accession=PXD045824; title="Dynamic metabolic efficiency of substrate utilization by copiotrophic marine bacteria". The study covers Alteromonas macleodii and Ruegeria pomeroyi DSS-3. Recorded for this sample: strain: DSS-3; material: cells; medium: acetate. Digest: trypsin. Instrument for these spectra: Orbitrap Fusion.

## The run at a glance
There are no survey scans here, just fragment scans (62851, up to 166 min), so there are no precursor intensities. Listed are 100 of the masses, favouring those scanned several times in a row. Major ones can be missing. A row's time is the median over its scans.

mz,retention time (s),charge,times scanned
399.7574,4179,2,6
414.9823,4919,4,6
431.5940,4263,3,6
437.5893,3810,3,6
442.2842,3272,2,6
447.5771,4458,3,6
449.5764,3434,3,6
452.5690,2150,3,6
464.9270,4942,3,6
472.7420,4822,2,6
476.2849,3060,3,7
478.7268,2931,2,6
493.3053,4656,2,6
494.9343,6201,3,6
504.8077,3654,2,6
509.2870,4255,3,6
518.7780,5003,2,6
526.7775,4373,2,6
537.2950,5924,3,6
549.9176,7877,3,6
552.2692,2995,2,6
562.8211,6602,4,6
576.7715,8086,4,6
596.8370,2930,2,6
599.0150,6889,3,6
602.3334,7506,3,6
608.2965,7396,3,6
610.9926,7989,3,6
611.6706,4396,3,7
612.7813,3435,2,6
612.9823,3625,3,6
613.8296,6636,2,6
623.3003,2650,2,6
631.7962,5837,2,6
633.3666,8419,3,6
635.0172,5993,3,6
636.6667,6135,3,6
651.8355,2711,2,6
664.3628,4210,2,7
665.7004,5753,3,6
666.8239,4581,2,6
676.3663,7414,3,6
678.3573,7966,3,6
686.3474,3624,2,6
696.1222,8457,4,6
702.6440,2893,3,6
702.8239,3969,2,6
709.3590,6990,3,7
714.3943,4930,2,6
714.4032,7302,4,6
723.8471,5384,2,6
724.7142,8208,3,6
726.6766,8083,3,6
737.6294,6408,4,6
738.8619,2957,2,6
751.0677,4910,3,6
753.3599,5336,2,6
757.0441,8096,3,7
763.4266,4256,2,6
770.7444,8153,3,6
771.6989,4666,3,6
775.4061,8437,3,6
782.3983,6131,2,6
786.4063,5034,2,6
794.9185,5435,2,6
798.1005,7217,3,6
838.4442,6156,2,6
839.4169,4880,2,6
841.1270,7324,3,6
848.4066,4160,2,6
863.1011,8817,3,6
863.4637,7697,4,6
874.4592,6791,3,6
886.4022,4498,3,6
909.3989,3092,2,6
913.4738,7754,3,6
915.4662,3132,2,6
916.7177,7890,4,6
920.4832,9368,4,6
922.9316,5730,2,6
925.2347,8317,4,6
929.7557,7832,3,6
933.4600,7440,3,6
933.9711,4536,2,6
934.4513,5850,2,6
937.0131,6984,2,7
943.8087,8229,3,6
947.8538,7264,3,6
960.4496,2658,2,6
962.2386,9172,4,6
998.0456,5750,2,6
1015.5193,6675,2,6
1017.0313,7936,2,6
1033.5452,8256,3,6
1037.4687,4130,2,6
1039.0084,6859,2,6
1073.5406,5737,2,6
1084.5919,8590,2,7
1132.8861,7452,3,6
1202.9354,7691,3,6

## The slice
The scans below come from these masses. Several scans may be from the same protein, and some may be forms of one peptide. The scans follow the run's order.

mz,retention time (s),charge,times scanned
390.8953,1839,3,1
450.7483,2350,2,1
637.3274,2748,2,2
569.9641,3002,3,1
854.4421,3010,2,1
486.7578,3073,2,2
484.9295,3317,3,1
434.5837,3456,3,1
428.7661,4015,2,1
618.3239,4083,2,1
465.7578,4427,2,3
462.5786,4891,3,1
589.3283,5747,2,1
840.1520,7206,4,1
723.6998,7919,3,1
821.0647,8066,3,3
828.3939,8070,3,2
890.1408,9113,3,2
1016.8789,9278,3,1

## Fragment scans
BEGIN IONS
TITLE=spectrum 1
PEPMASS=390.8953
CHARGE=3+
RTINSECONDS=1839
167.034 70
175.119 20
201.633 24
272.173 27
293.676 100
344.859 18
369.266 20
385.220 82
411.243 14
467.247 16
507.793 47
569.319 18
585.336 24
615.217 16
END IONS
Peak identities:
293.68  y5^2+
385.22  p-NH3^3+
507.79  y9^2+
272.17  y2
585.34  b5
175.12  y1
369.27  b3
569.32  y5-NH3
411.24  y3-NH3
Sequences that fit:
1) RLVSEGTRPR (0.99)
Protein: DNA alkylation repair enzyme (SPO2691, Q5LQ05)

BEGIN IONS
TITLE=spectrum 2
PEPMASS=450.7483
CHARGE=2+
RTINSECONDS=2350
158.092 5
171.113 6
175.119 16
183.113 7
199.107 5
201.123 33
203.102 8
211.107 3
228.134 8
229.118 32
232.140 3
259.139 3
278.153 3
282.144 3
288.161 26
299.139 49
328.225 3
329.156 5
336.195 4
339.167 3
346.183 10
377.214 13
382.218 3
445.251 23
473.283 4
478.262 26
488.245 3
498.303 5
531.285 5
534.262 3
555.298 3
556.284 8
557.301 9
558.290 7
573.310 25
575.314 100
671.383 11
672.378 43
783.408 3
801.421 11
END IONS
Peak identities:
672.38  y6
201.12  a2
229.12  b2
573.31  y5
445.25  y4
175.12  y1
801.42  y7
346.18  y3
556.28  y5-NH3
228.13  internal-VQ
158.09  y1-NH3
329.16  y3-NH3
211.11  b2-H2O
783.41  y7-H2O
232.14  y2
Sequences that fit:
1) VEVQVNGR (0.99)
Protein: DNA alkylation repair enzyme (SPO2691, Q5LQ05)

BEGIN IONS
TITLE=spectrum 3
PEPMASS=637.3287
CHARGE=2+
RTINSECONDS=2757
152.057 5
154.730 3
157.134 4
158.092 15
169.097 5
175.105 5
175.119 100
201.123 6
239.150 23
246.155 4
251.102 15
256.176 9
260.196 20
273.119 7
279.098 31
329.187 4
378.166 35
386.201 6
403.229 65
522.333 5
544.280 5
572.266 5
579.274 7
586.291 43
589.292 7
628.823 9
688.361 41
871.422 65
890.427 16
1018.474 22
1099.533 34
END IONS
Peak identities:
175.12  y1
403.23  y3
871.42  b8
586.29  b5
688.36  y6
1099.53  b10
239.15  b2-NH3
1018.47  y9
890.43  y8
158.09  y1-NH3
256.18  b2
579.27  y10-NH3^2+
589.29  y5
273.12  y2-NH3
386.20  y3-NH3
572.27  y5-NH3
Sequences that fit:
1) VRQSDVADLDR (0.99)
Protein: Uncharacterized protein (SPO3632, Q5LMD2)

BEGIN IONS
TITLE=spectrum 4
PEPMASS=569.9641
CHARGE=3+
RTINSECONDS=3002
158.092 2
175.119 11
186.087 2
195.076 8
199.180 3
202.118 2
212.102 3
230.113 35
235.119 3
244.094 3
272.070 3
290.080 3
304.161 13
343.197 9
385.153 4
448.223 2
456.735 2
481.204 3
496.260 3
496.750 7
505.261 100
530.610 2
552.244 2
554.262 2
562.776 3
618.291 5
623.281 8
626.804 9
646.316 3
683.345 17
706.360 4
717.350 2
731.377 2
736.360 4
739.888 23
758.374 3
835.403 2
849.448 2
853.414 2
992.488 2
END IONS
Peak identities:
505.26  y8^2+
230.11  b2
739.89  y12^2+
683.35  y11^2+
304.16  y2
175.12  y1
626.80  y10^2+
343.20  b3
496.75  y8-NH3^2+
618.29  y10-NH3^2+
706.36  internal-PHSVRE
562.78  y9^2+
212.10  b2-H2O
496.26  y8-H2O^2+
235.12  internal-PH
758.37  y6-NH3
244.09  internal-QD
992.49  y8-NH3
731.38  y12-NH3^2+
158.09  y1-NH3
448.22  y7-NH3^2+
456.74  y7^2+
202.12  a2
554.26  y9-NH3^2+
Sequences that fit:
1) TQLLQDPHSVREER (0.99)
Protein: DNA-binding protein, putative (SPO1583, Q5LT31)
Likely interfering peptide: EC[Carbamidomethyl]LIAASC[Carbamidomethyl]SK, charge 2, m/z 569.76; its peaks: b2 290.08, y4 481.20, y5 552.24, y6 623.28, y7 736.36, y8 849.45

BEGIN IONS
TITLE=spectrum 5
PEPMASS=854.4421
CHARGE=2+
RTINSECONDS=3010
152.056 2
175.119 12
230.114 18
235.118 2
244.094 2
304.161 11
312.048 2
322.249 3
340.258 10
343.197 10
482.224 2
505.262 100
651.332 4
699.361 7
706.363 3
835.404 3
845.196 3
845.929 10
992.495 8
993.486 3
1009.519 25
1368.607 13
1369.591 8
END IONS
Same neutral mass as scan 4, in a different charge state and at about the same time. Recurring here: scan 4's b2, b3, y1, y2 and y8^2+.
Peak identities:
505.26  y8^2+
1009.52  y8
230.11  b2
175.12  y1
304.16  y2
845.93  p-NH3^2+
343.20  b3
992.50  y8-NH3
699.36  b6
706.36  internal-PHSVRE
235.12  internal-PH
244.09  internal-QD
Sequences that fit:
1) TQLLQDPHSVREER (0.90)
Protein: DNA-binding protein, putative (SPO1583, Q5LT31)

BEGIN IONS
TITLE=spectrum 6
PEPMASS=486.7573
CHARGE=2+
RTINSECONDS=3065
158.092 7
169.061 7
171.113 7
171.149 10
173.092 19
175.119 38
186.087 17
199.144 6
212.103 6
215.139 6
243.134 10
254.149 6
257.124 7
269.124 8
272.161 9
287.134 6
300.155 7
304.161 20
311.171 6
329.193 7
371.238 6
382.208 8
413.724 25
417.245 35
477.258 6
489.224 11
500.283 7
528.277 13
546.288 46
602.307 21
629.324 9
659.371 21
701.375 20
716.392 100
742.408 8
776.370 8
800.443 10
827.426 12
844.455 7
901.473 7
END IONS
Peak identities:
716.39  y6
546.29  y4
175.12  y1
417.25  y3
413.72  y7-H2O^2+
659.37  y5
304.16  y2
186.09  internal-GQ
528.28  y4-H2O
827.43  y7-NH3
243.13  internal-LE
901.47  y8
171.11  internal-GL
300.16  internal-GLE
257.12  b3
844.46  y7
158.09  y1-NH3
287.13  y2-NH3
215.14  internal-LE-CO
Sequences that fit:
1) AGQGLEIER (0.99)
Protein: DNA-binding protein, putative (SPO1583, Q5LT31)
Likely interfering peptide: QTLEEVPR, charge 2, m/z 486.26; its peaks: y3 371.24, y4 500.28, y5 629.32, y6 742.41

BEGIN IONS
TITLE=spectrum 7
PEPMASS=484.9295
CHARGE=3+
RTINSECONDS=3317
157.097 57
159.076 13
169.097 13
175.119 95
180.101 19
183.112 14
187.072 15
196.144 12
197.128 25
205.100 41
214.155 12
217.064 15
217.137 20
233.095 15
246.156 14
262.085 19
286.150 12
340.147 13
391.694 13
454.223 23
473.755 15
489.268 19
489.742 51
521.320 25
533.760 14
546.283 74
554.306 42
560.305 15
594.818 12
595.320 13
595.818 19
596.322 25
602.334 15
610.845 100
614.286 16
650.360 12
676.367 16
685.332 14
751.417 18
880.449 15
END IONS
Peak identities:
610.85  y10^2+
175.12  y1
554.31  y9^2+
205.10  a2
596.32  b10^2+
676.37  y11^2+
233.10  b2
602.33  y10-NH3^2+
Sequences that fit:
1) TMINVHERPLSR (0.90)
Protein: Carbohydrate kinase, pfkB family (SPO1694, Q5LSS2)

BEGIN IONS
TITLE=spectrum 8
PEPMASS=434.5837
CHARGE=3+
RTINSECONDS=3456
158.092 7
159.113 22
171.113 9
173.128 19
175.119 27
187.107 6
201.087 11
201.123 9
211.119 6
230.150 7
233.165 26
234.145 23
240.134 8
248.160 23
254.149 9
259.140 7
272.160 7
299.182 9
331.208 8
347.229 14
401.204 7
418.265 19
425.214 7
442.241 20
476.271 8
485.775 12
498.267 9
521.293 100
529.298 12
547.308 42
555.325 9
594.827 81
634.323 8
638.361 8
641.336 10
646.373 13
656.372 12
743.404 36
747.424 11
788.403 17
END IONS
Peak identities:
547.31  y5
234.15  y2
442.24  b4
347.23  y3
646.37  y6
656.37  b6
529.30  y5-H2O
747.42  y7
254.15  internal-GIT-H2O
555.33  b5
476.27  y4
638.36  b6-H2O
240.13  b2-NH3
272.16  internal-GIT
425.21  b4-NH3
401.20  internal-TVAE
Sequences that fit:
1) KQQGITVAELSK (0.99)
Protein: DNA-binding protein, putative (SPO1583, Q5LT31)

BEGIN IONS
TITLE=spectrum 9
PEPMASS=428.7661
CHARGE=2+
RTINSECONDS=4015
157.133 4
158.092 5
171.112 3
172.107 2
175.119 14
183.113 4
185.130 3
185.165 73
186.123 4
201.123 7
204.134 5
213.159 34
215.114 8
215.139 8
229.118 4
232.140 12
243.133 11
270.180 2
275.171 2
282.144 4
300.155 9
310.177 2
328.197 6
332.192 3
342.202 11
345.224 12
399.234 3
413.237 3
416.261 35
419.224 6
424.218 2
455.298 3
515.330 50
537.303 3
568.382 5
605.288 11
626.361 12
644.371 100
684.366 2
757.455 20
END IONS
Peak identities:
644.37  y6
185.17  a2
515.33  y5
416.26  y4
213.16  b2
757.46  y7
175.12  y1
232.14  y2
345.22  y3
626.36  y6-H2O
243.13  internal-LE
342.20  b3
300.16  internal-EVA
215.11  y2-NH3
215.14  internal-LE-CO
201.12  internal-EV-CO
328.20  y3-NH3
158.09  y1-NH3
229.12  internal-EV
282.14  internal-EVA-H2O
171.11  internal-VA
399.23  y4-NH3
413.24  internal-LEVA
Sequences that fit:
1) VLEVAIGR (0.99)
Protein: DNA-binding protein, putative (SPO1583, Q5LT31)

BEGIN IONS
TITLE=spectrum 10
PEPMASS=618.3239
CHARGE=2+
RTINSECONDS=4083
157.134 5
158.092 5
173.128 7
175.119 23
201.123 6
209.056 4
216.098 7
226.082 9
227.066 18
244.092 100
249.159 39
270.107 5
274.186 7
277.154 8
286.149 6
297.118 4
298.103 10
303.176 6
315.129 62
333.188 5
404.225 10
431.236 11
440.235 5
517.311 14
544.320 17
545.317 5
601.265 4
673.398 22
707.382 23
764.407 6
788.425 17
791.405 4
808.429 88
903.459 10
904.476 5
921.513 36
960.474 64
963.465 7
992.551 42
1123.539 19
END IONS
Peak identities:
244.09  b2
808.43  y6
315.13  b3
992.55  y8
249.16  internal-YL-CO
921.51  y7
175.12  y1
707.38  y5
227.07  b2-NH3
544.32  y4
431.24  y3
298.10  b3-NH3
226.08  b2-H2O
277.15  internal-YL
216.10  a2
286.15  y2-NH3
303.18  y2
158.09  y1-NH3
297.12  b3-H2O
791.41  y6-NH3
Sequences that fit:
1) DQAITYLQQR (0.99)
Protein: Uncharacterized protein (SPO3632, Q5LMD2)

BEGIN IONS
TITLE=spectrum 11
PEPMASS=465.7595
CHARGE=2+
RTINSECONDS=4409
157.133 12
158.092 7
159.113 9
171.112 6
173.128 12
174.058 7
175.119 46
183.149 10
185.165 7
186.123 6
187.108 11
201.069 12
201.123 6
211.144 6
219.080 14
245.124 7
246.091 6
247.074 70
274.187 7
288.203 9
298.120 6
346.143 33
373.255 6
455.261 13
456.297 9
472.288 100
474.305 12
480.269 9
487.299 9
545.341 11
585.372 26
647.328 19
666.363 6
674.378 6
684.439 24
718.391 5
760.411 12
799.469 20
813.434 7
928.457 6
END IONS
Peak identities:
472.29  y4
247.07  b2
175.12  y1
346.14  b3
585.37  y5
684.44  y6
799.47  y7
219.08  a2
455.26  y4-NH3
173.13  internal-IS-CO
183.15  internal-IP-CO
158.09  y1-NH3
245.12  y2-NH3
211.14  internal-IP
201.12  internal-IS
Sequences that fit:
1) MDVIPISR (0.90)
Protein: Carbohydrate kinase, pfkB family (SPO1694, Q5LSS2)

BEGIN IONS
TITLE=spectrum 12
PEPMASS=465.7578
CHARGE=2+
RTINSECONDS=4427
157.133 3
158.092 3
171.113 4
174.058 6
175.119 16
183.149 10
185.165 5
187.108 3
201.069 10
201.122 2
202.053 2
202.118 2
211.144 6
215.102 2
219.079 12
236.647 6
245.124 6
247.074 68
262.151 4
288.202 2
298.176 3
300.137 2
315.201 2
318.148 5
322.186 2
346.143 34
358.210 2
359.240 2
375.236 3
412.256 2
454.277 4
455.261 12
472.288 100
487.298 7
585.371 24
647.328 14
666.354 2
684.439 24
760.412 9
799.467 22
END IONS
The same precursor as scan 11 and at about the same time. Recurring here: scan 11's b2, b3, y1, y4, y5, y6 and y7.
Peak identities:
472.29  y4
247.07  b2
346.14  b3
585.37  y5
684.44  y6
799.47  y7
175.12  y1
455.26  y4-NH3
219.08  a2
183.15  internal-IP-CO
236.65  y4^2+
211.14  internal-IP
245.12  y2-NH3
318.15  a3
454.28  y4-H2O
262.15  y2
158.09  y1-NH3
375.24  y3
298.18  internal-PIS
187.11  internal-DV-CO
215.10  internal-DV
201.12  internal-IS
358.21  y3-NH3
Sequences that fit:
1) MDVIPISR (0.99)
Protein: Carbohydrate kinase, pfkB family (SPO1694, Q5LSS2)

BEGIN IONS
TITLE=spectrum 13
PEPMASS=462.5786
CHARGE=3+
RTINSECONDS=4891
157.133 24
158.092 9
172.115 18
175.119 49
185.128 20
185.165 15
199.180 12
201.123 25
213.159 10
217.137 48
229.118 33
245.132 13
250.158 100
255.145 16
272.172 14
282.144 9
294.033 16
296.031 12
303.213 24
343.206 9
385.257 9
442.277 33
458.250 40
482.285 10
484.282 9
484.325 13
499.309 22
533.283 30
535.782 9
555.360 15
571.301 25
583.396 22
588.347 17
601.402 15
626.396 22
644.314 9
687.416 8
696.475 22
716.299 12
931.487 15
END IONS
Peak identities:
250.16  y4^2+
175.12  y1
217.14  a2
571.30  y10^2+
499.31  y4
245.13  b2
482.29  y4-NH3
535.78  y9^2+
158.09  y1-NH3
Sequences that fit:
1) MLALLDDDPRAR (0.90)
Protein: Enoyl-CoA hydratase/isomerase family protein (SPO1971, Q5LRZ9)
Likely interfering peptide: VEIVVIPR, charge 2, m/z 462.80; its peaks: b2 229.12, y2 272.17, y3 385.26, y4 484.33, y5 583.40, y6 696.48

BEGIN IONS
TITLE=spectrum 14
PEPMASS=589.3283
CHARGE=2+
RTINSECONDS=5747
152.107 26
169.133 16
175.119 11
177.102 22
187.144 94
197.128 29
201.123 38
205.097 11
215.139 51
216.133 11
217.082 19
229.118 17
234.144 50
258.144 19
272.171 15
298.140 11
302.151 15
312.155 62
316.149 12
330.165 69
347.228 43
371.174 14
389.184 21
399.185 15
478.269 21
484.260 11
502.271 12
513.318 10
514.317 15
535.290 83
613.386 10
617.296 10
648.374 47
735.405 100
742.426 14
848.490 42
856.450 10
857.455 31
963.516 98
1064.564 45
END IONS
Peak identities:
735.41  y7
963.52  y9
187.14  a2
535.29  y5
330.17  b3
312.16  b3-H2O
215.14  b2
234.14  y2
648.37  y6
1064.56  y10
347.23  y3
848.49  y8
201.12  internal-LS
197.13  b2-H2O
478.27  y4
389.18  internal-SIGM
217.08  internal-TD
258.14  internal-SIG
229.12  internal-DL
302.15  internal-IGM
316.15  internal-DLS
298.14  internal-DLS-H2O
216.13  y2-H2O
Sequences that fit:
1) LTDLSIGMLSK (0.99)
Protein: DNA-binding protein, putative (SPO1583, Q5LT31)

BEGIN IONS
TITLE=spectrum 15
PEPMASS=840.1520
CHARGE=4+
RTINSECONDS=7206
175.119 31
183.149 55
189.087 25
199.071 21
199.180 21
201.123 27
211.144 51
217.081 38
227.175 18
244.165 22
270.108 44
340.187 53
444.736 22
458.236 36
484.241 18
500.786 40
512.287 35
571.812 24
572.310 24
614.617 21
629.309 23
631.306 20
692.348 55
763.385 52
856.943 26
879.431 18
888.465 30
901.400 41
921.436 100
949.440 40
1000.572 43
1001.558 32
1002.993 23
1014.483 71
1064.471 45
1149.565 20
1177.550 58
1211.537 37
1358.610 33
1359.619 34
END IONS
Peak identities:
921.44  y17^2+
1014.48  b9
1177.55  b10
183.15  internal-PL-CO
692.35  y6
340.19  internal-PLE
763.39  y7
211.14  internal-PL
1064.47  y10
270.11  internal-PGD
901.40  b8
949.44  y9
217.08  internal-SE
1211.54  y11
458.24  y4
1359.62  y12 M+1
1358.61  y12
175.12  y1
189.09  internal-SE-CO
199.07  internal-SE-H2O
614.62  y17^3+
631.31  internal-PGDTLF
484.24  internal-PGDTL
Sequences that fit:
1) VDYLHGSEIYPLEPGDTLFFDADAPHGPER (0.90)
Protein: DNA-binding protein, putative (SPO1583, Q5LT31)

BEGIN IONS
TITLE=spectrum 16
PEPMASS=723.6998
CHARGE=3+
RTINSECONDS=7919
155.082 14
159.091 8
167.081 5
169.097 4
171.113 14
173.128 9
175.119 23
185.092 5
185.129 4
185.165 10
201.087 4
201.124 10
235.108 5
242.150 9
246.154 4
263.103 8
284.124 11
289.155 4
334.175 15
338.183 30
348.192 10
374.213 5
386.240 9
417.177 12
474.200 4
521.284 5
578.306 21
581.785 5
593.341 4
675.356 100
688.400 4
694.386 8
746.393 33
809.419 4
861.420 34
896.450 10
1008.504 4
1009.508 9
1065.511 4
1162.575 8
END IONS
Peak identities:
675.36  y6
861.42  y8
746.39  y7
338.18  y6^2+
175.12  y1
578.31  y5
334.18  b3
155.08  internal-GP
171.11  b2
417.18  internal-FDGP
284.12  internal-DAP
348.19  internal-AYL
242.15  internal-LAG
1162.58  y11
263.10  internal-FD
521.28  y4
235.11  internal-AY
581.79  y11^2+
374.21  y3
688.40  b7
169.10  internal-AP
1065.51  y10
1008.50  y9
185.13  internal-LA
246.15  y2
Sequences that fit:
1) VAYLAGLFDGPGFDAPGFQAR (0.99)
Protein: DNA alkylation repair enzyme (SPO2691, Q5LQ05)
Likely interfering peptide: SMVGWSDLPADLSDTGFLTR, charge 3, m/z 723.35; its peaks: y5 593.34, y6 694.39, y7 809.42, y8 896.45

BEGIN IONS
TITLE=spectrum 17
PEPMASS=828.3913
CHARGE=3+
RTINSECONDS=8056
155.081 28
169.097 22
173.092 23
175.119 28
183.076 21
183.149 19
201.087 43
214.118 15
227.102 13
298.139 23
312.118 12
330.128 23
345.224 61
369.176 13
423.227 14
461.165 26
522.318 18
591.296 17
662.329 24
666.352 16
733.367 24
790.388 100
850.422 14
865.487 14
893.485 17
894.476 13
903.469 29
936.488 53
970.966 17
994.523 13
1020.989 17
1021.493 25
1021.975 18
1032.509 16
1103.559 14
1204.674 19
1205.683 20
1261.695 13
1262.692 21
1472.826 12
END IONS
Peak identities:
790.39  y8
345.22  y3
201.09  b2
903.47  y9
175.12  y1
1021.49  y19^2+ M+1
662.33  y6
733.37  y7
330.13  b3
173.09  a2
183.08  b2-H2O
1020.99  y19^2+
591.30  y5
1032.51  y10
1103.56  y11
312.12  b3-H2O
Sequences that fit:
1) EAELTNQLTQTEAELGAAMDGLR and a sodium ion in place of a proton (+21.982 Da), position not fixed by the fragments (0.90)
Protein: Uncharacterized protein (SPO3632, Q5LMD2)

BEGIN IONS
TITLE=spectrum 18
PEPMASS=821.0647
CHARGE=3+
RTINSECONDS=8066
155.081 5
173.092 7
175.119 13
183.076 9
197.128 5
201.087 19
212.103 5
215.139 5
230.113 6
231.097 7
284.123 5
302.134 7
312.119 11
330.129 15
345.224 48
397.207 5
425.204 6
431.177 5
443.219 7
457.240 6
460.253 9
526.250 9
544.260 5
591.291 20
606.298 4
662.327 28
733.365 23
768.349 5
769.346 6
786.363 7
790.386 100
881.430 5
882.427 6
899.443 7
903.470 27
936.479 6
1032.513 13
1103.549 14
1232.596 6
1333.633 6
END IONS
Compared with scan 17, the neutral mass is about 21.98 Da lighter. Shared peaks include scan 17's y3, y5, y6, y7, y8, y9, y10 and y11.
Peak identities:
790.39  y8
345.22  y3
662.33  y6
903.47  y9
733.37  y7
591.29  y5
201.09  b2
330.13  b3
1103.55  y11
1032.51  y10
175.12  y1
312.12  b3-H2O
183.08  b2-H2O
460.25  y4
526.25  b5-H2O
899.44  b8
231.10  internal-TE
786.36  b7
302.13  a3
173.09  a2
457.24  internal-LTNQ
230.11  internal-TQ
425.20  b4-H2O
1232.60  y12
882.43  b8-NH3
1333.63  y13
881.43  b8-H2O
768.35  b7-H2O
212.10  internal-TQ-H2O
215.14  internal-LT
197.13  internal-LT-H2O
544.26  b5
431.18  internal-TEAE
Sequences that fit:
1) EAELTNQLTQTEAELGAAMDGLR (0.99)
Protein: Uncharacterized protein (SPO3632, Q5LMD2)

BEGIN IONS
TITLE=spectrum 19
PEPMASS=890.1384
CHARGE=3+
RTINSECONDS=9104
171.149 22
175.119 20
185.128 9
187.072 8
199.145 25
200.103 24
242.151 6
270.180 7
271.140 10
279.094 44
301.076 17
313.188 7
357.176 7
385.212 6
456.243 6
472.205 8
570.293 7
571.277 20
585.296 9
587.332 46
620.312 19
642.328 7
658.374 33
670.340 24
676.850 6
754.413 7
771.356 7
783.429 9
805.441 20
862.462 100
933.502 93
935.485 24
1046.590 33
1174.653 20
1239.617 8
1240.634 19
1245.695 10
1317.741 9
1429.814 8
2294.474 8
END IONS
Peak identities:
862.46  y8
933.50  y9
587.33  y5
1046.59  y10
658.37  y6
199.15  b2
200.10  internal-AQ
670.34  b7
171.15  a2
805.44  y7
1174.65  y11
571.28  b6
175.12  y1
1245.70  y12
271.14  internal-AQA
185.13  internal-AL
783.43  b8
1239.62  b13
187.07  internal-AD
1429.81  y14
313.19  internal-QAL
270.18  b3
357.18  internal-VADA
456.24  b5
242.15  internal-QI
385.21  b4
Sequences that fit:
1) VVADADVLGEAQALAAQIAGFAPMALR (0.99)
Protein: Enoyl-CoA hydratase/isomerase family protein (SPO1971, Q5LRZ9)

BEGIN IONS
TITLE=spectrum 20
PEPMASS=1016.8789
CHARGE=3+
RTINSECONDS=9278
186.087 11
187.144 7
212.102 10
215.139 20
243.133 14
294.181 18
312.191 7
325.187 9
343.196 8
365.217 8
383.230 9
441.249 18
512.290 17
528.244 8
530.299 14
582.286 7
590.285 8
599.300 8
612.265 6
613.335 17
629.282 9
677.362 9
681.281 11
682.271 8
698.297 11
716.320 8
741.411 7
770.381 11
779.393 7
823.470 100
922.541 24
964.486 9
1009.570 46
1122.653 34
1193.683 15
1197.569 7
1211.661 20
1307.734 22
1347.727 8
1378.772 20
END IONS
Peak identities:
823.47  y7
1009.57  y9
1122.65  y10
922.54  y8
1307.73  y12
1378.77  y13
215.14  a2
441.25  y3
294.18  y2
512.29  y4
613.34  y5
1193.68  y11
243.13  b2
530.30  internal-PLTAF
186.09  internal-AN
629.28  b6
677.36  internal-PLTAFF
383.23  internal-PLTA
325.19  internal-TLQ-H2O
716.32  b7
528.24  b5
343.20  internal-TLQ
312.19  internal-PLT
1197.57  b12-H2O
612.27  b6-NH3
Sequences that fit:
1) IENGNTSPSLTTLQTLANALSVPLTAFFK (0.99)
Protein: DNA-binding protein, putative (SPO1583, Q5LT31)

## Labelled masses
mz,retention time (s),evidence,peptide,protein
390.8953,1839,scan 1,RLVSEGTRPR,DNA alkylation repair enzyme (Q5LQ05)
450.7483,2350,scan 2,VEVQVNGR,DNA alkylation repair enzyme (Q5LQ05)
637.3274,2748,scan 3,VRQSDVADLDR,Uncharacterized protein (Q5LMD2)
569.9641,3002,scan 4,TQLLQDPHSVREER,"DNA-binding protein, putative (Q5LT31)"
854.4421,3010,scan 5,TQLLQDPHSVREER,"DNA-binding protein, putative (Q5LT31)"
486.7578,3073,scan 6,AGQGLEIER,"DNA-binding protein, putative (Q5LT31)"
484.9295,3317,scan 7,TMINVHERPLSR,"Carbohydrate kinase, pfkB family (Q5LSS2)"
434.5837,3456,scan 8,KQQGITVAELSK,"DNA-binding protein, putative (Q5LT31)"
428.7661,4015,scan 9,VLEVAIGR,"DNA-binding protein, putative (Q5LT31)"
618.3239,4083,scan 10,DQAITYLQQR,Uncharacterized protein (Q5LMD2)
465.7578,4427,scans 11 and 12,MDVIPISR,"Carbohydrate kinase, pfkB family (Q5LSS2)"
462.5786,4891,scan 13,MLALLDDDPRAR,Enoyl-CoA hydratase/isomerase family protein (Q5LRZ9)
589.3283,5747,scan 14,LTDLSIGMLSK,"DNA-binding protein, putative (Q5LT31)"
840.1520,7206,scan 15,VDYLHGSEIYPLEPGDTLFFDADAPHGPER,"DNA-binding protein, putative (Q5LT31)"
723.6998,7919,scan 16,VAYLAGLFDGPGFDAPGFQAR,DNA alkylation repair enzyme (Q5LQ05)
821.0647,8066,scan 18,EAELTNQLTQTEAELGAAMDGLR,Uncharacterized protein (Q5LMD2)
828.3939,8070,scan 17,EAELTNQLTQTEAELGAAMDGLR + a sodium ion in place of a proton (+21.982 Da) (site open),Uncharacterized protein (Q5LMD2)
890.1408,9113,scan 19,VVADADVLGEAQALAAQIAGFAPMALR,Enoyl-CoA hydratase/isomerase family protein (Q5LRZ9)
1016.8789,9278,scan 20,IENGNTSPSLTTLQTLANALSVPLTAFFK,"DNA-binding protein, putative (Q5LT31)"

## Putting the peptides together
- Scans 1, 2 and 16: 3 peptides of DNA alkylation repair enzyme (SPO2691, Q5LQ05). These scans cover residues 17-37, 158-167 and 350-357 of its 368 residues.
- Scans 3, 10, 17 and 18: 3 peptides of Uncharacterized protein (SPO3632, Q5LMD2). These scans cover residues 34-44 and 57-89 of its 103 residues.
- Scans 4, 5, 6, 8, 9, 14, 15 and 20: 7 peptides of DNA-binding protein, putative (SPO1583, Q5LT31). These scans cover residues 10-23, 26-33, 40-91, 104-112 and 168-197 of its 217 residues.
- Scans 7, 11 and 12: 2 peptides of Carbohydrate kinase, pfkB family (SPO1694, Q5LSS2). These scans cover residues 91-98 and 295-306 of its 320 residues.
- Scans 13 and 19: 2 peptides of Enoyl-CoA hydratase/isomerase family protein (SPO1971, Q5LRZ9). These scans cover residues 46-57 and 196-222 of its 274 residues.